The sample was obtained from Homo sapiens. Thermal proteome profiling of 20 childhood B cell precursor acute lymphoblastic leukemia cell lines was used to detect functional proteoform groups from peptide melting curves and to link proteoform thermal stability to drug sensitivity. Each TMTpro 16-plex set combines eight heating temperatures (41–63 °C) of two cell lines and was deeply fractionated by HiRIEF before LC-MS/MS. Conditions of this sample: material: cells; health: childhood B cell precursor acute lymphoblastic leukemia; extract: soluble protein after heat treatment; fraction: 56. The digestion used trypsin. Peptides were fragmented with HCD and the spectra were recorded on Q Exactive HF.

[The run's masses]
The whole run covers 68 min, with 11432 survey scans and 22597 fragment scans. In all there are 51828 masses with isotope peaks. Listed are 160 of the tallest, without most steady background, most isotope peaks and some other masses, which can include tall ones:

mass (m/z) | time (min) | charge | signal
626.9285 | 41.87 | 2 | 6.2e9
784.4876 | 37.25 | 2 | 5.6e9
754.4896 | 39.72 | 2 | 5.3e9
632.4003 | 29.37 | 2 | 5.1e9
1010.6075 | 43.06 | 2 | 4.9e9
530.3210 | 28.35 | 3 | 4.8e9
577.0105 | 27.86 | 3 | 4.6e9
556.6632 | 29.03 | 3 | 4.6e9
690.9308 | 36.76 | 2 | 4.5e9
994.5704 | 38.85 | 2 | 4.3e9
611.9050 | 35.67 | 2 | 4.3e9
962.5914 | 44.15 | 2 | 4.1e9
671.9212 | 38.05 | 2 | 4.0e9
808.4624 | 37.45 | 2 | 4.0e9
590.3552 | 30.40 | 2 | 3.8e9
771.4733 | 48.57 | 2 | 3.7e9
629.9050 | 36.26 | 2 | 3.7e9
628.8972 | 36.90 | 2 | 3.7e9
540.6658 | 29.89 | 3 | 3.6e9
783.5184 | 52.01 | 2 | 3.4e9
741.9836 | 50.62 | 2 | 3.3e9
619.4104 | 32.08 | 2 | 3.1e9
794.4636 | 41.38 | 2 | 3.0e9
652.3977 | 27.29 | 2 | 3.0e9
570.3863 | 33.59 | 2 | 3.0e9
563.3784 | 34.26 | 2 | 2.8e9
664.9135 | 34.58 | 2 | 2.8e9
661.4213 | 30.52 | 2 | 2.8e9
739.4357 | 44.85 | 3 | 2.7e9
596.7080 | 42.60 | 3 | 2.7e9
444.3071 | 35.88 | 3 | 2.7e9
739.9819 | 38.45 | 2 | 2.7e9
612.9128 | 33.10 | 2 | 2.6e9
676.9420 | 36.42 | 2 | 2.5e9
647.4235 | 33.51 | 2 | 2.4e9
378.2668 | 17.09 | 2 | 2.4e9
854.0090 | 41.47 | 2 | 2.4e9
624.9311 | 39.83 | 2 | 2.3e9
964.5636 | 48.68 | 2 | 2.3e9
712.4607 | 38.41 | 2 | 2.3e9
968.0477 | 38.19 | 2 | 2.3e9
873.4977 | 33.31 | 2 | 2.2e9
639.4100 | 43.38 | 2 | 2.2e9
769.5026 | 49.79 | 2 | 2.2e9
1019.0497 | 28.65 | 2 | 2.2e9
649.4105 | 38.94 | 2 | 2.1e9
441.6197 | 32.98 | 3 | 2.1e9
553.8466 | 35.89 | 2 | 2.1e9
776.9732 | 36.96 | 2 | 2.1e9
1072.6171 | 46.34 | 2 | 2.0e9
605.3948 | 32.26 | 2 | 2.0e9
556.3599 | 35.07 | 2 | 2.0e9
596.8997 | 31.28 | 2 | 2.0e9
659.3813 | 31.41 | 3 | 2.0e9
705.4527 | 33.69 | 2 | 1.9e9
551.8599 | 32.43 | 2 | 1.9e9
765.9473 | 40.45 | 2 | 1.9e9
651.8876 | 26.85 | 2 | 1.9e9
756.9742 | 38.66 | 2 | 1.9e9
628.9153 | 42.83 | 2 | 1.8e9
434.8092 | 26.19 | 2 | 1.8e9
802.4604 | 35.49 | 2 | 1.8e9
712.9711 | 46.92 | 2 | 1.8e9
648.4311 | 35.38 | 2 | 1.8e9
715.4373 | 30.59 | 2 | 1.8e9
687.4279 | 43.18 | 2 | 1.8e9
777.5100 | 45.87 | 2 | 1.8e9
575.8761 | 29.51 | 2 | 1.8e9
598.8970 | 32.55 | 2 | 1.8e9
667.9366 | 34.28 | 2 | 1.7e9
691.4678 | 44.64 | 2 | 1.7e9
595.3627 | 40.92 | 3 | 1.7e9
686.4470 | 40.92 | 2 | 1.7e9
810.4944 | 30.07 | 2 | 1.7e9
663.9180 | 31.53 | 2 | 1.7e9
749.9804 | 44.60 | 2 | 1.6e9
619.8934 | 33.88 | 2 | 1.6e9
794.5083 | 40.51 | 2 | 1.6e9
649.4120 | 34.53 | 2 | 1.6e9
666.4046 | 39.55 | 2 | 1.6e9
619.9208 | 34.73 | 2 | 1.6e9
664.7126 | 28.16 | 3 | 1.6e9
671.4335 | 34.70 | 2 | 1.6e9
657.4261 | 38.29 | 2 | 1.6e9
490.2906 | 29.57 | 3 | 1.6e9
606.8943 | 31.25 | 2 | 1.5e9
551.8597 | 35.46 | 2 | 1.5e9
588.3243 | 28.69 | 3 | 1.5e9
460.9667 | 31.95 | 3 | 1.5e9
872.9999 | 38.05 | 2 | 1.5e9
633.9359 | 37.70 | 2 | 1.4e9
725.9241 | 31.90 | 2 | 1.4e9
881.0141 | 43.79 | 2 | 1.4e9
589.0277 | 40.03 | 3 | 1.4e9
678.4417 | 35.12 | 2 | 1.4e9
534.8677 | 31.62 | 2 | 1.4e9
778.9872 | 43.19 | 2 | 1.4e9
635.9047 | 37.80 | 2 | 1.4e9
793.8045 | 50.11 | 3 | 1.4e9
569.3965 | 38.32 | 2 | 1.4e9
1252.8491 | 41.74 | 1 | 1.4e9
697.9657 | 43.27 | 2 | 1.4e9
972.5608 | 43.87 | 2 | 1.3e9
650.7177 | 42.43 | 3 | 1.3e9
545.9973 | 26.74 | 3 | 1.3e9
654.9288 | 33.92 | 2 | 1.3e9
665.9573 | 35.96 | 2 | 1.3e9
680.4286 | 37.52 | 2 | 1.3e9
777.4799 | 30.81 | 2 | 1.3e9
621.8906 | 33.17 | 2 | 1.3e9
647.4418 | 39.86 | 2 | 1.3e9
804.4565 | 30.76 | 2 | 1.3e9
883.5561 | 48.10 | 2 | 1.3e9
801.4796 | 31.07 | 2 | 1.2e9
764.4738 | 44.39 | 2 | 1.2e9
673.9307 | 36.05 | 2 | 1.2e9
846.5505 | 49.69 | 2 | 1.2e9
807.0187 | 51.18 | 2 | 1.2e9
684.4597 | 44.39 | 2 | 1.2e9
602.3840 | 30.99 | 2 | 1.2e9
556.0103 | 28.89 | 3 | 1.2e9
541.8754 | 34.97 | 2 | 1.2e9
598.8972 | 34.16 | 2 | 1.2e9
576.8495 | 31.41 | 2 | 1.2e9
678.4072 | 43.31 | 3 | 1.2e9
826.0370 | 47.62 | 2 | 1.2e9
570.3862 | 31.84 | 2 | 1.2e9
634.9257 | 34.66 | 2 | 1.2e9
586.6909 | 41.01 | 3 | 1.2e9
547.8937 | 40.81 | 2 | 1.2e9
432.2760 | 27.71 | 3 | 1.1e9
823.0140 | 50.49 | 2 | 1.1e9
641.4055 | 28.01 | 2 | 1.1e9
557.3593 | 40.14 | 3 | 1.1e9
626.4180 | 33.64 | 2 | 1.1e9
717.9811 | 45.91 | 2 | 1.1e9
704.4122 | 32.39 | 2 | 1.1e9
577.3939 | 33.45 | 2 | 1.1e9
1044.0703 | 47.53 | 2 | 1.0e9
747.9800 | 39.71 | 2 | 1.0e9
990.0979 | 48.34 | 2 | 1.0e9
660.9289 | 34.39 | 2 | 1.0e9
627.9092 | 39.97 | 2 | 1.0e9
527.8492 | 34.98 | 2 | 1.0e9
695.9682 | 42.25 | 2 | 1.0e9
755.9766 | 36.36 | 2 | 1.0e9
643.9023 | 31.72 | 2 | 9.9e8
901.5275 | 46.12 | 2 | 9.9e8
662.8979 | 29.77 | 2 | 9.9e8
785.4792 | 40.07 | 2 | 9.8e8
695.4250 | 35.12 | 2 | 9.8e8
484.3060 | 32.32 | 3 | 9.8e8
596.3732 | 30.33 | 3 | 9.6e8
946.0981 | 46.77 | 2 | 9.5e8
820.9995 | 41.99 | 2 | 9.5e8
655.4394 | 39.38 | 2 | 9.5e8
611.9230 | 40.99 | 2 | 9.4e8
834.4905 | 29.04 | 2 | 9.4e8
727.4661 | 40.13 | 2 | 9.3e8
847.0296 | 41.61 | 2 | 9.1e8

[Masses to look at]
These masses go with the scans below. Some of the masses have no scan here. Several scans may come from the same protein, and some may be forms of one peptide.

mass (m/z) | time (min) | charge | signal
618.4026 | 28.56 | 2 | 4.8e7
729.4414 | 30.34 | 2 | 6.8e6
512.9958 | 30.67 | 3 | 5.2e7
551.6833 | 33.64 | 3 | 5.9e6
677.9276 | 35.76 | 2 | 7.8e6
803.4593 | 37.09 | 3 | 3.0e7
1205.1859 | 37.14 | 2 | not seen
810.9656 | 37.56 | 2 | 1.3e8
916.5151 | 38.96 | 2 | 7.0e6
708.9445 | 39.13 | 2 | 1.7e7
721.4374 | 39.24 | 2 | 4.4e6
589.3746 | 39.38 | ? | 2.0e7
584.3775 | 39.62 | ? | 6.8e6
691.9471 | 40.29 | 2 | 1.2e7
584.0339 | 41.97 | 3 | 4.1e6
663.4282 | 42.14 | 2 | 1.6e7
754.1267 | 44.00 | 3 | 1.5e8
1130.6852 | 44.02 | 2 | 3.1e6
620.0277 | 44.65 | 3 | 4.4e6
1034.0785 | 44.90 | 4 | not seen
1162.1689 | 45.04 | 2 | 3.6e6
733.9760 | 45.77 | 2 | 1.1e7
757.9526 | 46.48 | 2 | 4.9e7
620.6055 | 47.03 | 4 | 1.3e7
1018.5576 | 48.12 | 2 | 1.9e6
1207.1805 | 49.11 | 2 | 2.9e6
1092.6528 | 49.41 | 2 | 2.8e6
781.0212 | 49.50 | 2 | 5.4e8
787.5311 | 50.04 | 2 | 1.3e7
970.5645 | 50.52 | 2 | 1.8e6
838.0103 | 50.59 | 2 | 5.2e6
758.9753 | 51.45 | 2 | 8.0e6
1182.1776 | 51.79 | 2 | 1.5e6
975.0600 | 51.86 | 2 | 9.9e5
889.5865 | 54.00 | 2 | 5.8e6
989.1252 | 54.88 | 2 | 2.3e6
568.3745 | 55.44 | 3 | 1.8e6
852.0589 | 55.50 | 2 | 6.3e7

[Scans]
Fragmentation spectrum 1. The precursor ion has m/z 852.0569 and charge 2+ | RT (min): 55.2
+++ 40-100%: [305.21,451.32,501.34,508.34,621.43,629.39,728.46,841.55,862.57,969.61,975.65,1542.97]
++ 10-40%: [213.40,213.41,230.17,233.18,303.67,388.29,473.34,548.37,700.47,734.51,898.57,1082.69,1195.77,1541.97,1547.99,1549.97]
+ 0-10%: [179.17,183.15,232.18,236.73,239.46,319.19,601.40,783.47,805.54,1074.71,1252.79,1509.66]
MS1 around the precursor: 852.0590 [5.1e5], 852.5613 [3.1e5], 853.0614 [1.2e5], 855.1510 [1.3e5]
Top candidate: (tmtpro)-PVQVIGALIGK(tmtpro) (confidence 99%)
Protein: COP9 signalosome complex subunit 6 (COPS6, Q7L5N1)
Assignments: 451.32 = y1 +K(tmtpro) | 508.34 = y2 +G | 621.43 = y3 +I | 734.51 = y4 +L | 805.54 = y5 +A | 862.57 = y6 +G | 975.65 = y7 +I | 1074.71 = y8 +V | 501.34 = b2 +(tmtpro)-PV | 629.39 = b3 +Q | 728.46 = b4 +V | 841.55 = b5 +I | 898.57 = b6 +G | 969.61 = b7 +A | 1082.69 = b8 +L | 1195.77 = b9 +I | 1252.79 = b10 +G | 473.34 = a2 | 601.40 = a3 | 700.47 = a4 | 305.21 = intact tag

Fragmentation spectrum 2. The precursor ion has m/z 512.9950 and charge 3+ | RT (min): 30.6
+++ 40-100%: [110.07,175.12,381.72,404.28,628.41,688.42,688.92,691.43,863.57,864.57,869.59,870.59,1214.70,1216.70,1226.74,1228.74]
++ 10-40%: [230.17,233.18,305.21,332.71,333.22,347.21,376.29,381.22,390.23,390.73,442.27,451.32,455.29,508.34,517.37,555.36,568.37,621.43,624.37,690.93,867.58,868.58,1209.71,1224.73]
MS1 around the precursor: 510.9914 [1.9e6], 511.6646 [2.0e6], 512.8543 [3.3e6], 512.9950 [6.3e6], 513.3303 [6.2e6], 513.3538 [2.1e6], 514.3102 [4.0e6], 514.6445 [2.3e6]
Top candidate: (tmtpro)-K(tmtpro)GDLLLNR (confidence 90%)
Protein: 26S proteasome non-ATPase regulatory subunit 6 (PSMD6, Q15008)
Assignments: 175.12 = y1 +R | 628.41 = y5 | 455.29 = b3++ +(tmtpro)-K(tmtpro)GD | 568.37 = b5++ +LL | 305.21 = intact tag

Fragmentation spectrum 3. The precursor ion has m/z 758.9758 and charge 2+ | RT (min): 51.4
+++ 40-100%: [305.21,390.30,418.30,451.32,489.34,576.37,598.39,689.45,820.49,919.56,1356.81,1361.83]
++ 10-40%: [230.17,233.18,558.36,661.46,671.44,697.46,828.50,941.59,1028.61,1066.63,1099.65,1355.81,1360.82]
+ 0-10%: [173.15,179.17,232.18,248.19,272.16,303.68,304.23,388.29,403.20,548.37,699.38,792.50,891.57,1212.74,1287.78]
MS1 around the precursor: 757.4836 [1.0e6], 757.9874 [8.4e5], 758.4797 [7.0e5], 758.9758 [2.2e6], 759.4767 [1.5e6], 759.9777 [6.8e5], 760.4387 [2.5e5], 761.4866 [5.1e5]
Top candidate: (tmtpro)-IASIMVFK(tmtpro) (confidence 99%)
Protein: Serine/threonine-protein phosphatase 6 catalytic subunit (PPP6C, O00743)
Assignments: 451.32 = y1 +K(tmtpro) | 598.39 = y2 +F | 697.46 = y3 +V | 828.50 = y4 +M | 941.59 = y5 +I | 1028.61 = y6 +S | 1099.65 = y7 +A | 418.30 = b1 +(tmtpro)-I | 489.34 = b2 +A | 576.37 = b3 +S | 689.45 = b4 +I | 820.49 = b5 +M | 919.56 = b6 +V | 1066.63 = b7 +F | 558.36 = b3-H2O | 671.44 = b4-H2O | 390.30 = a1 | 548.37 = a3 | 661.46 = a4 | 792.50 = a5 | 891.57 = a6 | 272.16 = int. ASI | 403.20 = int. ASIM | 305.21 = intact tag

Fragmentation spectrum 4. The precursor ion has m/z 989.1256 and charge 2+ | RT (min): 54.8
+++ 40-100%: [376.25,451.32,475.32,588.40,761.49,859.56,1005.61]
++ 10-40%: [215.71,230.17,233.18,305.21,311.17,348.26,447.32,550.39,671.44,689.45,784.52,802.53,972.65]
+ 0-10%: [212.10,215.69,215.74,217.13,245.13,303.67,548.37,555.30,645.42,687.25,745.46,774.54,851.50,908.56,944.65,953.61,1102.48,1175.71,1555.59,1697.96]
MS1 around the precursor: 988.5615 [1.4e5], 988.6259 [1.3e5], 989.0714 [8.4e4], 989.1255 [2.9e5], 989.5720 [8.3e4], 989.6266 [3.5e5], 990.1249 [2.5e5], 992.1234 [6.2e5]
Top candidate: (tmtpro)-AVITIGIPFPNVK(tmtpro) (confidence 99%)
Protein: Fanconi anemia group J protein (BRIP1, Q9BX63)
Assignments: 451.32 = y1 +K(tmtpro) | 550.39 = y2 +V | 761.49 = y4 +PN | 908.56 = y5 +F | 1005.61 = y6 +P | 1175.71 = y8 +GI | 376.25 = b1 +(tmtpro)-A | 475.32 = b2 +V | 588.40 = b3 +I | 689.45 = b4 +T | 802.53 = b5 +I | 859.56 = b6 +G | 972.65 = b7 +I | 671.44 = b4-H2O | 784.52 = b5-H2O | 348.26 = a1 | 447.32 = a2 | 774.54 = a5 | 944.65 = a7 | 212.10 = int. PN | 217.13 = int. PF-CO | 245.13 = int. PF | 311.17 = int. PNV | 555.30 = int. PFPNV | 305.21 = intact tag

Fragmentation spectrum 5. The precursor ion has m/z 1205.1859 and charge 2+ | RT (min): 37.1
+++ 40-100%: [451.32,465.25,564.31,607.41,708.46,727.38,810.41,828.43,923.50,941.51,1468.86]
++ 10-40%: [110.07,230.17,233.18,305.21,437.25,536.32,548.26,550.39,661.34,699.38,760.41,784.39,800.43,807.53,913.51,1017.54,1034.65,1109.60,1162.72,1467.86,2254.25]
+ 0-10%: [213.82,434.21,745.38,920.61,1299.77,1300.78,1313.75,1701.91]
Top candidate: (tmtpro)-C(cam)VYTIPAHQNLVTGVK(tmtpro) as its M+1 isotope (confidence 99%)
Protein: U4/U6 small nuclear ribonucleoprotein Prp4 (PRPF4, O43172)
Assignments: 451.32 = y1 +K(tmtpro) | 550.39 = y2 +V | 607.41 = y3 +G | 708.46 = y4 +T | 807.53 = y5 +V | 920.61 = y6 +L | 1034.65 = y7 +N | 1162.72 = y8 +Q | 1299.77 = y9 +H | 1467.86 = y11 +PA | 465.25 = b1 +(tmtpro)-C(cam) | 564.31 = b2 +V | 727.38 = b3 +Y | 828.43 = b4 +T | 941.51 = b5 +I | 1109.60 = b7 +PA | 810.41 = b4-H2O | 923.50 = b5-H2O | 437.25 = a1 | 536.32 = a2 | 699.38 = a3 | 800.43 = a4 | 913.51 = a5 | 434.21 = int. PAHQ | 548.26 = int. PAHQN | 661.34 = int. PAHQNL | 110.07 = H immonium | 305.21 = intact tag | 1300.78 = y9 isotope | 1468.86 = y11 isotope

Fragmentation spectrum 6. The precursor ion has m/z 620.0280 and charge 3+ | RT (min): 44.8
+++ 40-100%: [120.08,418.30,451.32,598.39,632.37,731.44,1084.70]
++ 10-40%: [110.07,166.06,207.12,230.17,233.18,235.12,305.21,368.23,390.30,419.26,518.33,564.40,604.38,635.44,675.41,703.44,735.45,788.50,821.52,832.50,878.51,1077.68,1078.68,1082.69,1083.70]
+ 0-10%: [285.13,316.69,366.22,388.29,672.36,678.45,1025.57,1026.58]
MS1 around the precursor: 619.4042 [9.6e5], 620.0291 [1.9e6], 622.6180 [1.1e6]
Top candidate: (tmtpro)-NVNVFFPHFK(tmtpro) as its M+1 isotope (confidence 99%)
Protein: Ubiquitin-conjugating enzyme E2 variant 3 (UEVLD, Q8IX04)
Assignments: 451.32 = y1 +K(tmtpro) | 598.39 = y2 +F | 735.45 = y3 +H | 368.23 = y3++ | 832.50 = y4 +P | 419.26 = b1 +(tmtpro)-N | 518.33 = b2 +V | 632.37 = b3 +N | 731.44 = b4 +V | 878.51 = b5 +F | 1025.57 = b6 +F | 604.38 = a3 | 703.44 = a4 | 207.12 = int. PH-CO | 235.12 = int. PH | 285.13 = int. HF | 110.07 = H immonium | 120.08 = F immonium | 305.21 = intact tag | 1026.58 = b6 isotope

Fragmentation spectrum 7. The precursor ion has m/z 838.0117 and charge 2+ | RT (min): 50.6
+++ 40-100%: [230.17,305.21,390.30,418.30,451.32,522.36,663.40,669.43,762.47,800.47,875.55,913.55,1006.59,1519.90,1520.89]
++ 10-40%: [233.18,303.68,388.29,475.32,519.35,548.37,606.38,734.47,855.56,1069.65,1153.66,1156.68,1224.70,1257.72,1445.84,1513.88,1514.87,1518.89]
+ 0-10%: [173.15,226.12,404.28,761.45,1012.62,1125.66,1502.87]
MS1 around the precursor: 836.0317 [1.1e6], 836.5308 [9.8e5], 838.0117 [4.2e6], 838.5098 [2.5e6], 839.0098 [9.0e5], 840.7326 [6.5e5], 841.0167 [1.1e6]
Top candidate: (tmtpro)-LTSGVLMFAK(tmtpro) (confidence 99%)
Protein: Pseudouridylate synthase RPUSD2 (RPUSD2, Q8IZ73)
Assignments: 451.32 = y1 +K(tmtpro) | 522.36 = y2 +A | 669.43 = y3 +F | 800.47 = y4 +M | 913.55 = y5 +L | 1012.62 = y6 +V | 1069.65 = y7 +G | 1156.68 = y8 +S | 1257.72 = y9 +T | 418.30 = b1 +(tmtpro)-L | 519.35 = b2 +T | 606.38 = b3 +S | 663.40 = b4 +G | 762.47 = b5 +V | 875.55 = b6 +L | 1006.59 = b7 +M | 1153.66 = b8 +F | 1224.70 = b9 +A | 390.30 = a1 | 734.47 = a5 | 1125.66 = a8 | 305.21 = intact tag

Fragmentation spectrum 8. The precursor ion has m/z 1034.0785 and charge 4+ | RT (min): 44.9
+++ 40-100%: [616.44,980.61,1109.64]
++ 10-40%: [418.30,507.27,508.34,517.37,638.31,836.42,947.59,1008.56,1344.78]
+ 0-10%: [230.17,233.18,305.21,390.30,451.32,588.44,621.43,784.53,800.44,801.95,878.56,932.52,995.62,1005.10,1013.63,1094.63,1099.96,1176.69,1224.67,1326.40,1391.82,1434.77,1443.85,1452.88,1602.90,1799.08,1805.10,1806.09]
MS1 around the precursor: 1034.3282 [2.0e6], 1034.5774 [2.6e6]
Top candidate: (tmtpro)-SDMPTPGTSATPGLRPGLGK(tmtpro)PPAIDPLVNQAAAGLR as its M+1 isotope (confidence 90%)
Protein: Transducin-like enhancer protein 1 (TLE1, Q04724)
Assignments: 800.44 = y8 | 1109.64 = y11 +PLV | 1224.67 = y12 +D | 1602.90 = y16 | 801.95 = y16++ | 1391.82 = y25++ | 507.27 = b2 +(tmtpro)-SD | 638.31 = b3 +M | 836.42 = b5 +PT | 932.52 = b23+++ | 1008.56 = b25+++ +ID | 305.21 = intact tag

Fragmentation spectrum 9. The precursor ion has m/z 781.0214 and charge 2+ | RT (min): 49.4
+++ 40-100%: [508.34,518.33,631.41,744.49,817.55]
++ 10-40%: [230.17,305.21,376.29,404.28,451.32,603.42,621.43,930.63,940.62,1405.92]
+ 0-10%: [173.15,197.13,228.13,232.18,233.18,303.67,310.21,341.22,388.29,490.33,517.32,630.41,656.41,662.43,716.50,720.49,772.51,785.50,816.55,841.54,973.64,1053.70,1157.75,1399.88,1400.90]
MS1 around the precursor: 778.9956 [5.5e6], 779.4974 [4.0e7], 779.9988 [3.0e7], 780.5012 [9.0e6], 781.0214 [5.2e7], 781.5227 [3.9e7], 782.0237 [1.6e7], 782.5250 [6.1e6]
Top candidate: (tmtpro)-VNIIPVIGK(tmtpro) (confidence 99%)
Protein: Septin-1 (SEPTIN1, Q8WYJ6)
Assignments: 451.32 = y1 +K(tmtpro) | 508.34 = y2 +G | 621.43 = y3 +I | 720.49 = y4 +V | 817.55 = y5 +P | 930.63 = y6 +I | 1157.75 = y8 +NI | 404.28 = b1 +(tmtpro)-V | 518.33 = b2 +N | 631.41 = b3 +I | 744.49 = b4 +I | 841.54 = b5 +P | 940.62 = b6 +V | 1053.70 = b7 +I | 376.29 = a1 | 490.33 = a2 | 603.42 = a3 | 716.50 = a4 | 772.51 = p-NH3++ | 197.13 = int. PV | 228.13 = int. NI | 310.21 = int. IPV | 341.22 = int. NII | 305.21 = intact tag

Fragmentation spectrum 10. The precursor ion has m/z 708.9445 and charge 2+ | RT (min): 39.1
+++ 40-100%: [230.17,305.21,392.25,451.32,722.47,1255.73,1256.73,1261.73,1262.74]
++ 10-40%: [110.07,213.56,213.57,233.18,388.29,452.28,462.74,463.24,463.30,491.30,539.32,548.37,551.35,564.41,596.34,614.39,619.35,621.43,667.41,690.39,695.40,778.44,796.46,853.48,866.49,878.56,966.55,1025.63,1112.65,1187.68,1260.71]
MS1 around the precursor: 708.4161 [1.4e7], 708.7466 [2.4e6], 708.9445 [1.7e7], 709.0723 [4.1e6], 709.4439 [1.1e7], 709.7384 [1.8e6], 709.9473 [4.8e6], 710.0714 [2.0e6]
Top candidate: (tmtpro)-SFRTGIK(tmtpro) (confidence 99%)
Protein: Interleukin-23 receptor (IL23R, Q5VWK5)
Assignments: 451.32 = y1 +K(tmtpro) | 564.41 = y2 +I | 621.43 = y3 +G | 722.47 = y4 +T | 878.56 = y5 +R | 1025.63 = y6 +F | 392.25 = b1 +(tmtpro)-S | 539.32 = b2 +F | 695.40 = b3 +R | 796.46 = b4 +T | 853.48 = b5 +G | 966.55 = b6 +I | 778.44 = b4-H2O | 667.41 = a3 | 305.21 = intact tag

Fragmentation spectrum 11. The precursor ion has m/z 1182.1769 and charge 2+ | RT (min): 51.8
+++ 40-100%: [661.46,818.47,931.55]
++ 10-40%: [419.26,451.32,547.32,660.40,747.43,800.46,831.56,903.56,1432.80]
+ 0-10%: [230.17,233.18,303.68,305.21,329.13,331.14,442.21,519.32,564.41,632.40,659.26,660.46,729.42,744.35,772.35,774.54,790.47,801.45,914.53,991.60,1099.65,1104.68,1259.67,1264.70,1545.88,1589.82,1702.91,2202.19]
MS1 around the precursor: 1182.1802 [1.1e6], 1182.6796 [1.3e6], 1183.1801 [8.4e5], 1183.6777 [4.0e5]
Top candidate: (tmtpro)-NQLSALPAC(cam)LC(cam)GLPLK(tmtpro) (confidence 99%)
Protein: Leucine-rich repeat and calponin homology domain-containing protein 1 (LRCH1, Q9Y2L9)
Assignments: 451.32 = y1 +K(tmtpro) | 564.41 = y2 +L | 661.46 = y3 +P | 774.54 = y4 +L | 831.56 = y5 +G | 991.60 = y6 +C(cam) | 1104.68 = y7 +L | 1264.70 = y8 +C(cam) | 1432.80 = y10 +PA | 1545.88 = y11 +L | 419.26 = b1 +(tmtpro)-N | 547.32 = b2 +Q | 660.40 = b3 +L | 747.43 = b4 +S | 818.47 = b5 +A | 931.55 = b6 +L | 1099.65 = b8 +PA | 1259.67 = b9 +C(cam) | 1589.82 = b12 +LC(cam)G | 1702.91 = b13 +L | 729.42 = b4-H2O | 800.46 = b5-H2O | 801.45 = b5-NH3 | 914.53 = b6-NH3 | 519.32 = a2 | 632.40 = a3 | 790.47 = a5 | 903.56 = a6 | 329.13 = int. PAC(cam) | 331.14 = int. LC(cam)G | 442.21 = int. LPAC(cam) | 659.26 = int. PAC(cam)LC(cam)G | 305.21 = intact tag

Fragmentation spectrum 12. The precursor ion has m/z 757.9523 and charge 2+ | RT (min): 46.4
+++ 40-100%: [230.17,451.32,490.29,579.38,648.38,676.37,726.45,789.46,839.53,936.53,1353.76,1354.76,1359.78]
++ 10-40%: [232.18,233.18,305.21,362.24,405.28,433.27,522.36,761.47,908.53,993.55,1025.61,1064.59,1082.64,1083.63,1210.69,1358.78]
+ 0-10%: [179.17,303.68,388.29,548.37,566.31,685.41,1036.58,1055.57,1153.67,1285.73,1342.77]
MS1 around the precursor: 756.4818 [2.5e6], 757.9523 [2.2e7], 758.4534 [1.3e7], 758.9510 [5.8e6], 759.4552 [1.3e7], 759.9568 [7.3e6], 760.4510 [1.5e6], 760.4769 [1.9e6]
Top candidate: (tmtpro)-GAGWLFGAK(tmtpro) (confidence 99%)
Protein: Serine/threonine-protein phosphatase 6 catalytic subunit (PPP6C, O00743)
Assignments: 451.32 = y1 +K(tmtpro) | 522.36 = y2 +A | 579.38 = y3 +G | 726.45 = y4 +F | 839.53 = y5 +L | 1025.61 = y6 +W | 1082.64 = y7 +G | 1153.67 = y8 +A | 362.24 = b1 +(tmtpro)-G | 433.27 = b2 +A | 490.29 = b3 +G | 676.37 = b4 +W | 789.46 = b5 +L | 936.53 = b6 +F | 993.55 = b7 +G | 1064.59 = b8 +A | 405.28 = a2 | 648.38 = a4 | 761.47 = a5 | 908.53 = a6 | 1036.58 = a8 | 305.21 = intact tag

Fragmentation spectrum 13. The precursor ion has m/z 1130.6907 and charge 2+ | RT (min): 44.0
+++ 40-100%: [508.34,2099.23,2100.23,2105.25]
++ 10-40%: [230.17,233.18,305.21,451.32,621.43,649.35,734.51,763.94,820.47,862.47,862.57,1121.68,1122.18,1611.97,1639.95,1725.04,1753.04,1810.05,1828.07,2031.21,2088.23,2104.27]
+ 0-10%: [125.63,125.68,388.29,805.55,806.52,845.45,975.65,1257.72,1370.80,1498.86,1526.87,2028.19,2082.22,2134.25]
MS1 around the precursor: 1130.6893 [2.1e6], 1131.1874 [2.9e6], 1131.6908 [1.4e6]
Against scan 1, the neutral mass is about 557.27 Da heavier. Shared peaks include that scan's y1, y2, y3, y4, y5, y6 and y7. Moved by the same mass: that scan's b7 to 1526.87 (b12 here), b8 to 1639.95 (b13 here), b9 to 1753.04 (b14 here), b10 to 1810.05 (b15 here).
Top candidate: (tmtpro)-SQEGRPVQVIGALIGK(tmtpro) (confidence 99%)
Protein: COP9 signalosome complex subunit 6 (COPS6, Q7L5N1)
Assignments: 451.32 = y1 +K(tmtpro) | 508.34 = y2 +G | 621.43 = y3 +I | 734.51 = y4 +L | 805.55 = y5 +A | 862.57 = y6 +G | 975.65 = y7 +I | 806.52 = y13++ | 649.35 = b3 +(tmtpro)-SQE | 862.47 = b5 +GR | 1526.87 = b12 | 763.94 = b12++ | 1639.95 = b13 +L | 820.47 = b13++ | 1753.04 = b14 +I | 1810.05 = b15 +G | 845.45 = b5-NH3 | 1498.86 = a12 | 1725.04 = a14 | 1121.68 = p-H2O++ | 1122.18 = p-NH3++ | 305.21 = intact tag

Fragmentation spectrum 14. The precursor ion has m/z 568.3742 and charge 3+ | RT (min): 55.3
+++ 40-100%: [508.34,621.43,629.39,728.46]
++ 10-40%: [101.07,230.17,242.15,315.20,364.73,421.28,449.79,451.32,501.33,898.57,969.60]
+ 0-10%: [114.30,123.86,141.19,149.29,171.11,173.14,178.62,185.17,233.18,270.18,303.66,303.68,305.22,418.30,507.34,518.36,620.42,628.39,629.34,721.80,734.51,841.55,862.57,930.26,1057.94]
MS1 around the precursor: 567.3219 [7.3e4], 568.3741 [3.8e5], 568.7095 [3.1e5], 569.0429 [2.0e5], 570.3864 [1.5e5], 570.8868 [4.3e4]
Same neutral mass as scan 1, at another charge and at about the same time. The peaks in common include that scan's b5, b6, b7, y1, y2, y3, y4 and y6.
Top candidate: (tmtpro)-PVQVIGALIGK(tmtpro) (confidence 99%)
Protein: COP9 signalosome complex subunit 6 (COPS6, Q7L5N1)
Assignments: 451.32 = y1 +K(tmtpro) | 508.34 = y2 +G | 621.43 = y3 +I | 734.51 = y4 +L | 862.57 = y6 +GA | 501.33 = b2 +(tmtpro)-PV | 629.39 = b3 +Q | 728.46 = b4 +V | 841.55 = b5 +I | 898.57 = b6 +G | 969.60 = b7 +A | 171.11 = int. IG | 242.15 = int. IGA | 270.18 = int. VIG | 101.07 = Q immonium | 305.22 = intact tag

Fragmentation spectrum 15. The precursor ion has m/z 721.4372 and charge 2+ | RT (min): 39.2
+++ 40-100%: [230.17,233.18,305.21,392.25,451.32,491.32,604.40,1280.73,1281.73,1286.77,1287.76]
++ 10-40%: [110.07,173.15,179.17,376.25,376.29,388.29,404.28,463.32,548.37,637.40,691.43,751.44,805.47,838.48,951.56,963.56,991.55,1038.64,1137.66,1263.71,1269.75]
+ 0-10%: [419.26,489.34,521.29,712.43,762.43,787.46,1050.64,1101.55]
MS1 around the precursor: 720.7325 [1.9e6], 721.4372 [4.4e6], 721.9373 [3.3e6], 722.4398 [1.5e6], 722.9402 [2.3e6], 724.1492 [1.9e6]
Top candidate: (tmtpro)-SVLSNWK(tmtpro) (confidence 99%)
Protein: Chromodomain-helicase-DNA-binding protein 1-like (CHD1L, Q86WJ1)
Assignments: 451.32 = y1 +K(tmtpro) | 637.40 = y2 +W | 751.44 = y3 +N | 838.48 = y4 +S | 951.56 = y5 +L | 1050.64 = y6 +V | 392.25 = b1 +(tmtpro)-S | 491.32 = b2 +V | 604.40 = b3 +L | 691.43 = b4 +S | 805.47 = b5 +N | 991.55 = b6 +W | 787.46 = b5-H2O | 463.32 = a2 | 963.56 = a6 | 712.43 = p-H2O++ | 305.21 = intact tag

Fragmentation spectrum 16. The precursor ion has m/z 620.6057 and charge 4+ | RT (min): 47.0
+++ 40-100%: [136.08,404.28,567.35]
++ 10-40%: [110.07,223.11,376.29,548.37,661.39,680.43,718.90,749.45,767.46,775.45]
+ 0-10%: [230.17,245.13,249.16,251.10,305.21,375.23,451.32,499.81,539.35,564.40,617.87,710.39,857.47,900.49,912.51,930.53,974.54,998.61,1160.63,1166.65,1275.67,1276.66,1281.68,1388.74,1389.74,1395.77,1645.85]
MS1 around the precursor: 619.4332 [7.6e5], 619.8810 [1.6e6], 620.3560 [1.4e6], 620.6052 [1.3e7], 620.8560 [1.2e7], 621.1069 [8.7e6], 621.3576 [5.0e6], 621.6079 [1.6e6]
Top candidate: (tmtpro)-VYISYLDSVHFFRPK(tmtpro) (confidence 99%)
Protein: Histone acetyltransferase p300 (EP300, Q09472)
Assignments: 451.32 = y1 +K(tmtpro) | 548.37 = y2 +P | 998.61 = y5 +FFR | 499.81 = y5++ | 617.87 = y7++ +VH | 661.39 = y8++ +S | 718.90 = y9++ +D | 775.45 = y10++ +L | 900.49 = y12++ +SY | 404.28 = b1 +(tmtpro)-V | 567.35 = b2 +Y | 680.43 = b3 +I | 767.46 = b4 +S | 930.53 = b5 +Y | 710.39 = y9-NH3++ | 749.45 = b4-H2O | 912.51 = b5-H2O | 376.29 = a1 | 539.35 = a2 | 223.11 = int. SY-CO | 251.10 = int. SY | 110.07 = H immonium | 136.08 = Y immonium | 305.21 = intact tag

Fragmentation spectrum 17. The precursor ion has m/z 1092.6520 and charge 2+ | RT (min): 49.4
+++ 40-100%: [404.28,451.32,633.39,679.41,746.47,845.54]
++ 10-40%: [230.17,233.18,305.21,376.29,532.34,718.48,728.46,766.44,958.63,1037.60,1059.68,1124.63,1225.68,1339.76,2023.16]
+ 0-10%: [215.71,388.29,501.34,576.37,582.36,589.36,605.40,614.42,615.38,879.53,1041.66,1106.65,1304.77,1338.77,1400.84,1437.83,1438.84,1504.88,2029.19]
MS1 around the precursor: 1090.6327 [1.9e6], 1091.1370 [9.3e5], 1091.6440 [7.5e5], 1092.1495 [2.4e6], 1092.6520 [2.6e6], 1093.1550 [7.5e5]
Top candidate: (tmtpro)-VQTIVLTSGTLSPMK(tmtpro) as its M+1 isotope (confidence 99%)
Protein: Fanconi anemia group J protein (BRIP1, Q9BX63)
Assignments: 451.32 = y1 +K(tmtpro) | 582.36 = y2 +M | 679.41 = y3 +P | 766.44 = y4 +S | 879.53 = y5 +L | 1037.60 = y7 +GT | 1124.63 = y8 +S | 1225.68 = y9 +T | 1338.77 = y10 +L | 1437.83 = y11 +V | 404.28 = b1 +(tmtpro)-V | 532.34 = b2 +Q | 633.39 = b3 +T | 746.47 = b4 +I | 845.54 = b5 +V | 958.63 = b6 +L | 1059.68 = b7 +T | 1304.77 = b10 +SGT | 1504.88 = b12 +LS | 615.38 = b3-H2O | 728.46 = b4-H2O | 1041.66 = b7-H2O | 1400.84 = b11-NH3 | 376.29 = a1 | 605.40 = a3 | 718.48 = a4 | 305.21 = intact tag | 1339.76 = y10 isotope | 1438.84 = y11 isotope

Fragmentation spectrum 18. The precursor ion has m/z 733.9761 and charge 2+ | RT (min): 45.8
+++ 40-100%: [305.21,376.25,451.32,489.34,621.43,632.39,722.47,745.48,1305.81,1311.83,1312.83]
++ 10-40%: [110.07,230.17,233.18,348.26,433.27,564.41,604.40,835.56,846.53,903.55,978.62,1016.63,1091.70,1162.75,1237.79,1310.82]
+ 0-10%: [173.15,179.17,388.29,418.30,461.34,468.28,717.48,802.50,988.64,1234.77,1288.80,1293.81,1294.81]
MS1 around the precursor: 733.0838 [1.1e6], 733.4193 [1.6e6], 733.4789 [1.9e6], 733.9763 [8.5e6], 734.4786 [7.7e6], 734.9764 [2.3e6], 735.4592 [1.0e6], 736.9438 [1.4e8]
Top candidate: (tmtpro)-ALE(me)LTGLK(tmtpro) (confidence 90%)
Protein: Nucleolin (NCL, P19338)
Assignments: 451.32 = y1 +K(tmtpro) | 564.41 = y2 +L | 621.43 = y3 +G | 722.47 = y4 +T | 835.56 = y5 +L | 978.62 = y6 +E(me) | 1091.70 = y7 +L | 376.25 = b1 +(tmtpro)-A | 489.34 = b2 +L | 632.39 = b3 +E(me) | 745.48 = b4 +L | 846.53 = b5 +T | 903.55 = b6 +G | 1016.63 = b7 +L | 348.26 = a1 | 461.34 = a2 | 604.40 = a3 | 717.48 = a4 | 988.64 = a7 | 305.21 = intact tag

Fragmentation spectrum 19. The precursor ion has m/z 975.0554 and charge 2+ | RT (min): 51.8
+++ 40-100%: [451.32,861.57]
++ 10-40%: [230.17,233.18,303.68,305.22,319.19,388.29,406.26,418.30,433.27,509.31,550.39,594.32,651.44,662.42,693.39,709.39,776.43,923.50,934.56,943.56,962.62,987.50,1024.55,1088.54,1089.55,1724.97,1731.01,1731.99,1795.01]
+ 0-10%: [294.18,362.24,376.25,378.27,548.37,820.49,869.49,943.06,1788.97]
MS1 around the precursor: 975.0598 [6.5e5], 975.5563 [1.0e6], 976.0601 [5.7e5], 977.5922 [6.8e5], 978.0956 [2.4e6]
Top candidate: (tmtpro)-TMGVM(ox)FTPLTVK(tmtpro) (confidence 98%)
Protein: Eukaryotic translation initiation factor 3 subunit F (EIF3F, O00303)
Assignments: 451.32 = y1 +K(tmtpro) | 550.39 = y2 +V | 651.44 = y3 +T | 861.57 = y5 +PL | 962.62 = y6 +T | 406.26 = b1 +(tmtpro)-T | 594.32 = b3 +MG | 693.39 = b4 +V | 987.50 = b6 +M(ox)F | 1088.54 = b7 +T | 776.43 = b5-CH4SO | 923.50 = b6-CH4SO | 1024.55 = b7-CH4SO | 378.27 = a1 | 509.31 = a2 | 943.06 = p-CH4SO++ | 305.22 = intact tag

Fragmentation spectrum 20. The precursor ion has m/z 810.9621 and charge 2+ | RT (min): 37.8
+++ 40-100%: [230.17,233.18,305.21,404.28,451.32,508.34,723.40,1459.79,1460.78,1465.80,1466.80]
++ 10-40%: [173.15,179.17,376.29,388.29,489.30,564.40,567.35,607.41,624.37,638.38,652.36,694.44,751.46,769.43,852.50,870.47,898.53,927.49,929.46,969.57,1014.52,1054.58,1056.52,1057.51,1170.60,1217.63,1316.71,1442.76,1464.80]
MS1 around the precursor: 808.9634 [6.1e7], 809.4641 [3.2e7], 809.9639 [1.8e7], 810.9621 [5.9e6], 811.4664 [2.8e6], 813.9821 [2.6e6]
Top candidate: (tmtpro)-VYAMC(cam)QIK(tmtpro) (confidence 98%)
Protein: Protein transport protein Sec24B (SEC24B, O95487)
Assignments: 451.32 = y1 +K(tmtpro) | 564.40 = y2 +I | 852.50 = y4 +C(cam)Q | 1054.58 = y6 +AM | 1217.63 = y7 +Y | 404.28 = b1 +(tmtpro)-V | 567.35 = b2 +Y | 638.38 = b3 +A | 769.43 = b4 +M | 929.46 = b5 +C(cam) | 1057.51 = b6 +Q | 1170.60 = b7 +I | 376.29 = a1 | 305.21 = intact tag
Likely also present: (tmtpro)-PSYAFGSVGK(tmtpro) [z=2] - 489.30 = b2 | 508.34 = y2 | 607.41 = y3 | 652.36 = b3 | 694.44 = y4 | 723.40 = b4 | 751.46 = y5 | 870.47 = b5 | 898.53 = y6 | 927.49 = b6 | 969.57 = y7 | 1014.52 = b7

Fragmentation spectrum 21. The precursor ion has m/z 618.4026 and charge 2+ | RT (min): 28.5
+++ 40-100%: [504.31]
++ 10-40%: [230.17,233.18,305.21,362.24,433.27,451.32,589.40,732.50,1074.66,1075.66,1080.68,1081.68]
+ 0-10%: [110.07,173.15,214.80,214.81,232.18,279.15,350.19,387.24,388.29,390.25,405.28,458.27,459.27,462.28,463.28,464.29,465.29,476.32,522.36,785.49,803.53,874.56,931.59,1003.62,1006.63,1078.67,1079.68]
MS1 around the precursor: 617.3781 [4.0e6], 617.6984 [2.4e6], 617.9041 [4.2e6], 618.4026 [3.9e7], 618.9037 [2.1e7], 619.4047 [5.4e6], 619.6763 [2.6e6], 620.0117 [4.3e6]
Top candidate: (tmtpro)-GAAIPAK(tmtpro) (confidence 95%)
Protein: Nucleolin (NCL, P19338)
Assignments: 451.32 = y1 +K(tmtpro) | 522.36 = y2 +A | 732.50 = y4 +IP | 803.53 = y5 +A | 874.56 = y6 +A | 362.24 = b1 +(tmtpro)-G | 433.27 = b2 +A | 504.31 = b3 +A | 785.49 = b6 +IPA | 405.28 = a2 | 476.32 = a3 | 305.21 = intact tag

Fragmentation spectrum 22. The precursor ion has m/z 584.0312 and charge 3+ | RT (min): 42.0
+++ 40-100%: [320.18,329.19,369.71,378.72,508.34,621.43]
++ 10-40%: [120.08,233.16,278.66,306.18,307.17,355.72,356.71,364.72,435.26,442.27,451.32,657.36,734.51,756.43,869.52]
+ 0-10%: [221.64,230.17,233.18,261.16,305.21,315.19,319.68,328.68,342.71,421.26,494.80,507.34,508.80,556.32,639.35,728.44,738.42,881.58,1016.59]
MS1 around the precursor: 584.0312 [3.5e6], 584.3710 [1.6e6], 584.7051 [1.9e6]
Top candidate: (tmtpro)-HNTVIFILGK(tmtpro) (confidence 90%)
Protein: Pseudouridylate synthase RPUSD2 (RPUSD2, Q8IZ73)
Assignments: 451.32 = y1 +K(tmtpro) | 508.34 = y2 +G | 621.43 = y3 +L | 734.51 = y4 +I | 881.58 = y5 +F | 442.27 = b1 +(tmtpro)-H | 221.64 = b1++ | 556.32 = b2 +N | 278.66 = b2++ | 657.36 = b3 +T | 329.19 = b3++ | 756.43 = b4 +V | 378.72 = b4++ | 869.52 = b5 +I | 435.26 = b5++ | 1016.59 = b6 +F | 508.80 = b6++ | 639.35 = b3-H2O | 320.18 = b3-H2O++ | 738.42 = b4-H2O | 369.71 = b4-H2O++ | 728.44 = a4 | 233.16 = int. IF-CO | 261.16 = int. IF | 120.08 = F immonium | 305.21 = intact tag

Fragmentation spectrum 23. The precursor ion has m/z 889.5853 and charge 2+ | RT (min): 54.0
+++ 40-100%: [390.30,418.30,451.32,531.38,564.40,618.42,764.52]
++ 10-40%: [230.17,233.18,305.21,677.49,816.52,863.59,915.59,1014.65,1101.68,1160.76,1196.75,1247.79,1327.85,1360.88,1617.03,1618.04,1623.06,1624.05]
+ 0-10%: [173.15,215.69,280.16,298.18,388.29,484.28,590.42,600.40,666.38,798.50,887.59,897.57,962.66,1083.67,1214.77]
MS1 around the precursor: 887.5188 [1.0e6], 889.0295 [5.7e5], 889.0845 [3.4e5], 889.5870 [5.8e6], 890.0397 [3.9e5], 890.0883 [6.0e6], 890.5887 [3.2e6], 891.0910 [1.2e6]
Top candidate: (tmtpro)-ILSPTVVSILK(tmtpro) (confidence 99%)
Protein: Kinesin-like protein KIF11 (KIF11, P52732)
Assignments: 451.32 = y1 +K(tmtpro) | 564.40 = y2 +L | 677.49 = y3 +I | 764.52 = y4 +S | 863.59 = y5 +V | 962.66 = y6 +V | 1160.76 = y8 +PT | 1247.79 = y9 +S | 1360.88 = y10 +L | 418.30 = b1 +(tmtpro)-I | 531.38 = b2 +L | 618.42 = b3 +S | 816.52 = b5 +PT | 915.59 = b6 +V | 1014.65 = b7 +V | 1101.68 = b8 +S | 1214.77 = b9 +I | 1327.85 = b10 +L | 600.40 = b3-H2O | 798.50 = b5-H2O | 897.57 = b6-H2O | 1083.67 = b8-H2O | 1196.75 = b9-H2O | 390.30 = a1 | 590.42 = a3 | 887.59 = a6 | 280.16 = int. LSP-H2O | 298.18 = int. LSP | 484.28 = int. PTVVS | 305.21 = intact tag

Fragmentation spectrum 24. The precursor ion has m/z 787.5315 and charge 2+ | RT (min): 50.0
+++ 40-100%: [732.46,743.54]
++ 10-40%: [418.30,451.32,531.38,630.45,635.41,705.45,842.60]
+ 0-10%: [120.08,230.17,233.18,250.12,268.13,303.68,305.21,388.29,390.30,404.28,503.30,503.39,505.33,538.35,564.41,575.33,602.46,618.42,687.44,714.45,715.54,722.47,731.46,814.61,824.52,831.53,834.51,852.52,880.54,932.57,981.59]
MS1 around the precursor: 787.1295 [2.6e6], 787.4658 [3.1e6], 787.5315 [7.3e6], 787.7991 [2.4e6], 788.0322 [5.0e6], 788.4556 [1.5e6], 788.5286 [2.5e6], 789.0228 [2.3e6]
Top candidate: (tmtpro)-LIVLVPPSK(tmtpro) (confidence 50%); or (tmtpro)-LLVLVPPSK(tmtpro) (confidence 50%)
I/L variants: identical fragment masses.
Protein: Junctional adhesion molecule A (F11R, Q9Y624) (or a close relative)
Assignments (best match): 451.32 = y1 +K(tmtpro) | 538.35 = y2 +S | 635.41 = y3 +P | 732.46 = y4 +P | 831.53 = y5 +V | 418.30 = b1 +(tmtpro)-L | 531.38 = b2 +I | 630.45 = b3 +V | 743.54 = b4 +L | 842.60 = b5 +V | 714.45 = y4-H2O | 390.30 = a1 | 503.39 = a2 | 602.46 = a3 | 715.54 = a4 | 814.61 = a5 | 305.21 = intact tag

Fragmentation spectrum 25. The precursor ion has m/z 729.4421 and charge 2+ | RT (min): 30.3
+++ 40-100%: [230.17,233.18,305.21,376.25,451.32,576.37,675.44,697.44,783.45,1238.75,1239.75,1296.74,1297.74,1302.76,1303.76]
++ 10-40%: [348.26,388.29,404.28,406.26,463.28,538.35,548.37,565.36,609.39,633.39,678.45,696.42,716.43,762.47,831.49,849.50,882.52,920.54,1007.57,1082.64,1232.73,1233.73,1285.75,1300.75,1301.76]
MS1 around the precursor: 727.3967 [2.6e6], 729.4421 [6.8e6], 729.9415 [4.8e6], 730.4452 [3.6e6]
Top candidate: (tmtpro)-ASLVSSASK(tmtpro) (confidence 99%)
Protein: Claspin (CLSPN, Q9HAW4)
Assignments: 451.32 = y1 +K(tmtpro) | 538.35 = y2 +S | 609.39 = y3 +A | 696.42 = y4 +S | 783.45 = y5 +S | 882.52 = y6 +V | 1082.64 = y8 +SL | 376.25 = b1 +(tmtpro)-A | 463.28 = b2 +S | 576.37 = b3 +L | 675.44 = b4 +V | 762.47 = b5 +S | 849.50 = b6 +S | 920.54 = b7 +A | 1007.57 = b8 +S | 831.49 = b6-H2O | 348.26 = a1 | 548.37 = a3 | 305.21 = intact tag

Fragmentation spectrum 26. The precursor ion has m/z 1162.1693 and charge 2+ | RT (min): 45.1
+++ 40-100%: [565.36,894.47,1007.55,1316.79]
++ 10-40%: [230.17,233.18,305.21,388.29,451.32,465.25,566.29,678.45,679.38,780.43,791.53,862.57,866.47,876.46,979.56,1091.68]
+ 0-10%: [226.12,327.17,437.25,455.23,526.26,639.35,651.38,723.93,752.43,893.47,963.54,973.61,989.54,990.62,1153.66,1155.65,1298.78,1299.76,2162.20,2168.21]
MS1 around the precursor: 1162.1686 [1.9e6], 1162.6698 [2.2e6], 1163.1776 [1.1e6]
Top candidate: (tmtpro)-C(cam)TLTNIPQTQALLNK(tmtpro) (confidence 99%)
Protein: Protein transport protein Sec24B (SEC24B, O95487)
Assignments: 451.32 = y1 +K(tmtpro) | 565.36 = y2 +N | 678.45 = y3 +L | 791.53 = y4 +L | 862.57 = y5 +A | 1091.68 = y7 +TQ | 1316.79 = y9 +PQ | 465.25 = b1 +(tmtpro)-C(cam) | 566.29 = b2 +T | 679.38 = b3 +L | 780.43 = b4 +T | 894.47 = b5 +N | 1007.55 = b6 +I | 973.61 = y6-NH3 | 1298.78 = y9-H2O | 1299.76 = y9-NH3 | 876.46 = b5-H2O | 989.54 = b6-H2O | 437.25 = a1 | 651.38 = a3 | 752.43 = a4 | 866.47 = a5 | 979.56 = a6 | 1153.66 = p-NH3++ | 226.12 = int. PQ | 327.17 = int. PQT | 455.23 = int. PQTQ | 526.26 = int. PQTQA | 639.35 = int. PQTQAL | 305.21 = intact tag

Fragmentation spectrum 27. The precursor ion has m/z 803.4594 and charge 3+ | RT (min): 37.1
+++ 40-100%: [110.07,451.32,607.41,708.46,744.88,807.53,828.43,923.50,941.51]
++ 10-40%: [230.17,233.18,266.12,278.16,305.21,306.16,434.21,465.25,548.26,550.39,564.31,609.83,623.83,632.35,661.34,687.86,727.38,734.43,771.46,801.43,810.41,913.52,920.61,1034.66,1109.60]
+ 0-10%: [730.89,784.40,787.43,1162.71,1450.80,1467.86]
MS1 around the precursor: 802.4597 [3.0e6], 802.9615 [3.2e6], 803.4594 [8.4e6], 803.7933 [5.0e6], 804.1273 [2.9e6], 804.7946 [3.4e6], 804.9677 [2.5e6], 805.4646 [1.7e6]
Top candidate: (tmtpro)-C(cam)VYTIPAHQNLVTGVK(tmtpro) (confidence 99%)
Protein: U4/U6 small nuclear ribonucleoprotein Prp4 (PRPF4, O43172)
Assignments: 451.32 = y1 +K(tmtpro) | 550.39 = y2 +V | 607.41 = y3 +G | 708.46 = y4 +T | 807.53 = y5 +V | 920.61 = y6 +L | 1034.66 = y7 +N | 1162.71 = y8 +Q | 1467.86 = y11 +PAH | 734.43 = y11++ | 465.25 = b1 +(tmtpro)-C(cam) | 564.31 = b2 +V | 727.38 = b3 +Y | 828.43 = b4 +T | 941.51 = b5 +I | 1109.60 = b7 +PA | 623.83 = b8++ +H | 687.86 = b9++ +Q | 744.88 = b10++ +N | 801.43 = b11++ +L | 810.41 = b4-H2O | 923.50 = b5-H2O | 913.52 = a5 | 266.12 = int. HQ | 306.16 = int. PAH | 434.21 = int. PAHQ | 548.26 = int. PAHQN | 661.34 = int. PAHQNL | 110.07 = H immonium | 305.21 = intact tag

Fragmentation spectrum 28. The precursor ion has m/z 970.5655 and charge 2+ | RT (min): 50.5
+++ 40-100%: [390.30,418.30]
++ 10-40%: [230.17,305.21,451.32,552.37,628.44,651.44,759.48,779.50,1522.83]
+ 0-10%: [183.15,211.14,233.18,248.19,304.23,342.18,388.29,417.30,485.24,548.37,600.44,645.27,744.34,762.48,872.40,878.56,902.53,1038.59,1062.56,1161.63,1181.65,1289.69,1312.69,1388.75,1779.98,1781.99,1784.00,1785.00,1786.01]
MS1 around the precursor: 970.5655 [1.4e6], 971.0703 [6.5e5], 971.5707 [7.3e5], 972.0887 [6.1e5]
Top candidate: (tmtpro)-LPLME(me)C(cam)VQVTK(tmtpro) (confidence 90%)
Protein: ATP-dependent 6-phosphofructokinase, muscle type (PFKM, P08237)
Assignments: 451.32 = y1 +K(tmtpro) | 552.37 = y2 +T | 651.44 = y3 +V | 779.50 = y4 +Q | 878.56 = y5 +V | 1038.59 = y6 +C(cam) | 1181.65 = y7 +E(me) | 1312.69 = y8 +M | 1522.83 = y10 +PL | 418.30 = b1 +(tmtpro)-L | 628.44 = b3 +PL | 759.48 = b4 +M | 902.53 = b5 +E(me) | 1062.56 = b6 +C(cam) | 1161.63 = b7 +V | 1289.69 = b8 +Q | 1388.75 = b9 +V | 762.48 = y4-NH3 | 390.30 = a1 | 600.44 = a3 | 183.15 = int. PL-CO | 211.14 = int. PL | 342.18 = int. PLM | 485.24 = int. PLME(me) | 645.27 = int. PLME(me)C(cam) | 744.34 = int. PLME(me)C(cam)V | 305.21 = intact tag

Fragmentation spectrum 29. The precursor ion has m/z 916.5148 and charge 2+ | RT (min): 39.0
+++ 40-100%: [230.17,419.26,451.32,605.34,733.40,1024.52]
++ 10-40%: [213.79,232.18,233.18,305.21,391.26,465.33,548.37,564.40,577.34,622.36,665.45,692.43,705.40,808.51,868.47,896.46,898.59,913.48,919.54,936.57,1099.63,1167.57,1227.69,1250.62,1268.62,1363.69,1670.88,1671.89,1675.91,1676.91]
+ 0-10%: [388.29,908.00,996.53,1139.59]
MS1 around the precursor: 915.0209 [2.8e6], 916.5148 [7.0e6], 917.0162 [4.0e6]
Top candidate: (tmtpro)-NWQYQE(me)TIK(tmtpro) (confidence 90%)
Protein: 26S proteasome non-ATPase regulatory subunit 6 (PSMD6, Q15008)
Assignments: 451.32 = y1 +K(tmtpro) | 564.40 = y2 +I | 665.45 = y3 +T | 808.51 = y4 +E(me) | 936.57 = y5 +Q | 1099.63 = y6 +Y | 1227.69 = y7 +Q | 419.26 = b1 +(tmtpro)-N | 605.34 = b2 +W | 733.40 = b3 +Q | 896.46 = b4 +Y | 1024.52 = b5 +Q | 1167.57 = b6 +E(me) | 1268.62 = b7 +T | 919.54 = y5-NH3 | 1250.62 = b7-H2O | 1363.69 = b8-H2O | 391.26 = a1 | 577.34 = a2 | 705.40 = a3 | 868.47 = a4 | 996.53 = a5 | 1139.59 = a6 | 908.00 = p-NH3++ | 305.21 = intact tag

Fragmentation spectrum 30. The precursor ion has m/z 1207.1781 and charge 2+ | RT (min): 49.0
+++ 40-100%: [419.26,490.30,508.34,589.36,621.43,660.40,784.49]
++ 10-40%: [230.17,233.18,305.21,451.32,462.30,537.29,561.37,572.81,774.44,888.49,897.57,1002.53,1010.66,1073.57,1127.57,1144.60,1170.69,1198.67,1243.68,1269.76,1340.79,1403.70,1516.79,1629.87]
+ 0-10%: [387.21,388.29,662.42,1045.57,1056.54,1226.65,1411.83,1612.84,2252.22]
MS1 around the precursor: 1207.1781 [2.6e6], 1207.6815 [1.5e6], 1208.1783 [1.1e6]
Top candidate: (tmtpro)-NAVANNNAAVC(cam)LLYLGK(tmtpro) (confidence 99%)
Protein: Trafficking protein particle complex subunit 12 (TRAPPC12, Q8WVT3)
Assignments: 451.32 = y1 +K(tmtpro) | 508.34 = y2 +G | 621.43 = y3 +L | 784.49 = y4 +Y | 897.57 = y5 +L | 1010.66 = y6 +L | 1170.69 = y7 +C(cam) | 1269.76 = y8 +V | 1340.79 = y9 +A | 1411.83 = y10 +A | 419.26 = b1 +(tmtpro)-N | 490.30 = b2 +A | 589.36 = b3 +V | 660.40 = b4 +A | 774.44 = b5 +N | 888.49 = b6 +N | 1002.53 = b7 +N | 1073.57 = b8 +A | 1144.60 = b9 +A | 1243.68 = b10 +V | 1403.70 = b11 +C(cam) | 1516.79 = b12 +L | 1629.87 = b13 +L | 1056.54 = b8-NH3 | 1127.57 = b9-NH3 | 1226.65 = b10-NH3 | 1612.84 = b13-NH3 | 462.30 = a2 | 561.37 = a3 | 1045.57 = a8 | 1198.67 = p-NH3++ | 387.21 = int. C(cam)LL | 305.21 = intact tag

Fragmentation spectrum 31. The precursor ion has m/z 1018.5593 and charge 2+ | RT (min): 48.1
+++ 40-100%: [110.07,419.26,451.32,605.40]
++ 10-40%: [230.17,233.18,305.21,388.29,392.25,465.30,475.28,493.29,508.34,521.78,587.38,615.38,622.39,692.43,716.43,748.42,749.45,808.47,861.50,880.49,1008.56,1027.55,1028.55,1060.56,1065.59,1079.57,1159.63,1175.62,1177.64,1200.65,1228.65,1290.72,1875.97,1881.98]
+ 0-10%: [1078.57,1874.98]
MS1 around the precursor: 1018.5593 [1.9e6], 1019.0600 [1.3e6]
Top candidate: (tmtpro)-STPTGLFGYWGNK(tmtpro) (confidence 99%)
Protein: Inositol polyphosphate 5-phosphatase K (INPP5K, Q9BT40)
Assignments: 451.32 = y1 +K(tmtpro) | 622.39 = y3 +GN | 808.47 = y4 +W | 1028.55 = y6 +GY | 1175.62 = y7 +F | 392.25 = b1 +(tmtpro)-S | 493.29 = b2 +T | 748.42 = b5 +PTG | 861.50 = b6 +L | 1008.56 = b7 +F | 1065.59 = b8 +G | 1228.65 = b9 +Y | 475.28 = b2-H2O | 465.30 = a2 | 1200.65 = a9 | 305.21 = intact tag

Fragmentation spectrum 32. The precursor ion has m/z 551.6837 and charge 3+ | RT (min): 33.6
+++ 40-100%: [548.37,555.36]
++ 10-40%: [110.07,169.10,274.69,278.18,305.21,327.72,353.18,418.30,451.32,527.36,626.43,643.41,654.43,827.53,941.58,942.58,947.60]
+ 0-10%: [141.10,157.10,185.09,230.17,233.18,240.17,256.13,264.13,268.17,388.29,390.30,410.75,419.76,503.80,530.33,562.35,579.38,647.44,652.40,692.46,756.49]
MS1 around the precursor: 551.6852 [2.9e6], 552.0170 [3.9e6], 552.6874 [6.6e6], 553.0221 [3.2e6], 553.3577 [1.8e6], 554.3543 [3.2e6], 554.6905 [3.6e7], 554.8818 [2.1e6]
Top candidate: (tmtpro)-IHVPSPAVPK(tmtpro) (confidence 99%)
Protein: Leucine-rich repeat and calponin homology domain-containing protein 1 (LRCH1, Q9Y2L9) (or a close relative)
Assignments: 451.32 = y1 +K(tmtpro) | 548.37 = y2 +P | 274.69 = y2++ | 647.44 = y3 +V | 418.30 = b1 +(tmtpro)-I | 555.36 = b2 +H | 278.18 = b2++ | 654.43 = b3 +V | 327.72 = b3++ | 419.76 = b5++ +PS | 503.80 = b7++ +PA | 410.75 = b5-H2O++ | 390.30 = a1 | 527.36 = a2 | 626.43 = a3 | 141.10 = int. PA-CO | 157.10 = int. PS-CO | 169.10 = int. PA | 185.09 = int. PS | 256.13 = int. SPA | 268.17 = int. PAV | 353.18 = int. PSPA | 110.07 = H immonium | 305.21 = intact tag

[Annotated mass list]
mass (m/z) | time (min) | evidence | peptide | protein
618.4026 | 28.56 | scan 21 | (tmtpro)-GAAIPAK(tmtpro) | NCL
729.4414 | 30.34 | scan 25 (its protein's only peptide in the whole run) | (tmtpro)-ASLVSSASK(tmtpro) | CLSPN (rests on one peptide)
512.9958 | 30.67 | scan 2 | (tmtpro)-K(tmtpro)GDLLLNR | PSMD6
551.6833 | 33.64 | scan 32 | (tmtpro)-IHVPSPAVPK(tmtpro) | LRCH1 (or a close relative)
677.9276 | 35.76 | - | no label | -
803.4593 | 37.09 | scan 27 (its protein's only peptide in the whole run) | (tmtpro)-C(cam)VYTIPAHQNLVTGVK(tmtpro) | PRPF4 (rests on one peptide)
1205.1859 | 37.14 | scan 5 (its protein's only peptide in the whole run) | (tmtpro)-C(cam)VYTIPAHQNLVTGVK(tmtpro) as its M+1 isotope | PRPF4 (rests on one peptide)
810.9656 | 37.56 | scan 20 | (tmtpro)-VYAMC(cam)QIK(tmtpro) | SEC24B
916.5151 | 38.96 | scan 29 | (tmtpro)-NWQYQE(me)TIK(tmtpro) | PSMD6
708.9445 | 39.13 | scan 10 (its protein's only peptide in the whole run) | (tmtpro)-SFRTGIK(tmtpro) | IL23R (rests on one peptide)
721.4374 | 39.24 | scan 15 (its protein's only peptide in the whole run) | (tmtpro)-SVLSNWK(tmtpro) | CHD1L (rests on one peptide)
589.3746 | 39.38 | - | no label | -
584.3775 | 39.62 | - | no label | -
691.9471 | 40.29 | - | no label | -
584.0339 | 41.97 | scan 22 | (tmtpro)-HNTVIFILGK(tmtpro) | RPUSD2
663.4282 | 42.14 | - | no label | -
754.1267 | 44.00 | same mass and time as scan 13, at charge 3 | (tmtpro)-SQEGRPVQVIGALIGK(tmtpro) | COPS6
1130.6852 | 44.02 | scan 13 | (tmtpro)-SQEGRPVQVIGALIGK(tmtpro) | COPS6
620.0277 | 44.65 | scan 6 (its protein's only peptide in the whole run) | (tmtpro)-NVNVFFPHFK(tmtpro) as its M+1 isotope | UEVLD (rests on one peptide)
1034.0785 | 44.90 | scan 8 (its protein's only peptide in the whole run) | (tmtpro)-SDMPTPGTSATPGLRPGLGK(tmtpro)PPAIDPLVNQAAAGLR as its M+1 isotope | TLE1 (rests on one peptide)
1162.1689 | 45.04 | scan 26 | (tmtpro)-C(cam)TLTNIPQTQALLNK(tmtpro) | SEC24B
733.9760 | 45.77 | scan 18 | (tmtpro)-ALE(me)LTGLK(tmtpro) | NCL
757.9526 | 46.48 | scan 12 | (tmtpro)-GAGWLFGAK(tmtpro) | PPP6C
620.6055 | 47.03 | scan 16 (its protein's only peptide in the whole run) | (tmtpro)-VYISYLDSVHFFRPK(tmtpro) | EP300 (rests on one peptide)
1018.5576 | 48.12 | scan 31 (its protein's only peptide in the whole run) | (tmtpro)-STPTGLFGYWGNK(tmtpro) | INPP5K (rests on one peptide)
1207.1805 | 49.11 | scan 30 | (tmtpro)-NAVANNNAAVC(cam)LLYLGK(tmtpro) | TRAPPC12
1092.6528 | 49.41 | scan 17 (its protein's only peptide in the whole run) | (tmtpro)-VQTIVLTSGTLSPMK(tmtpro) as its M+1 isotope | BRIP1 (rests on one peptide)
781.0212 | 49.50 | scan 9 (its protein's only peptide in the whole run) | (tmtpro)-VNIIPVIGK(tmtpro) | SEPTIN1 (rests on one peptide)
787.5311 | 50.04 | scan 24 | (tmtpro)-LIVLVPPSK(tmtpro) (I or L uncertain) | F11R (or a close relative)
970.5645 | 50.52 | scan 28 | (tmtpro)-LPLME(me)C(cam)VQVTK(tmtpro) | PFKM
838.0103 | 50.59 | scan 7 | (tmtpro)-LTSGVLMFAK(tmtpro) | RPUSD2
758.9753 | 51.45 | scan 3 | (tmtpro)-IASIMVFK(tmtpro) | PPP6C
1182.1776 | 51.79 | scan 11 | (tmtpro)-NQLSALPAC(cam)LC(cam)GLPLK(tmtpro) | LRCH1
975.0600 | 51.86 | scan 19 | (tmtpro)-TMGVM(ox)FTPLTVK(tmtpro) | EIF3F
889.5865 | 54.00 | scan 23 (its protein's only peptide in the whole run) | (tmtpro)-ILSPTVVSILK(tmtpro) | KIF11 (rests on one peptide)
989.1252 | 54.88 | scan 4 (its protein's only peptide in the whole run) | (tmtpro)-AVITIGIPFPNVK(tmtpro) | BRIP1 (rests on one peptide)
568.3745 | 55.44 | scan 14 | (tmtpro)-PVQVIGALIGK(tmtpro) | COPS6
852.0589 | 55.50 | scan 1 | (tmtpro)-PVQVIGALIGK(tmtpro) | COPS6

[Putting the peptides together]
- Scans 1, 13 and 14: 2 peptides of COP9 signalosome complex subunit 6 (COPS6, Q7L5N1). These scans cover residues 60-75 of its 327 residues.
- Scans 2 and 29: 2 peptides of 26S proteasome non-ATPase regulatory subunit 6 (PSMD6, Q15008). These scans cover residues 363-379 of its 389 residues.
- Scans 3 and 12: 2 peptides of Serine/threonine-protein phosphatase 6 catalytic subunit (PPP6C, O00743). These scans cover residues 211-219 and 268-275 of its 305 residues.
- Scans 4 and 17: 2 peptides of Fanconi anemia group J protein (BRIP1, Q9BX63). These scans cover residues 607-621 and 778-790 of its 1249 residues.
- Scans 7 and 22: 2 peptides of Pseudouridylate synthase RPUSD2 (RPUSD2, Q8IZ73). These scans cover residues 251-260 and 276-285 of its 545 residues.
- Scans 11 and 32: 2 peptides of Leucine-rich repeat and calponin homology domain-containing protein 1 (LRCH1, Q9Y2L9). These scans cover residues 153-168 and 627-636 of its 728 residues. 1 of the peptides could also come from a close relative.
- Scans 18 and 21: 2 peptides of Nucleolin (NCL, P19338). These scans cover residues 126-132 and 363-370 of its 710 residues.
- Scans 20 and 26: 2 peptides of Protein transport protein Sec24B (SEC24B, O95487). These scans cover residues 562-576 and 1099-1106 of its 1268 residues.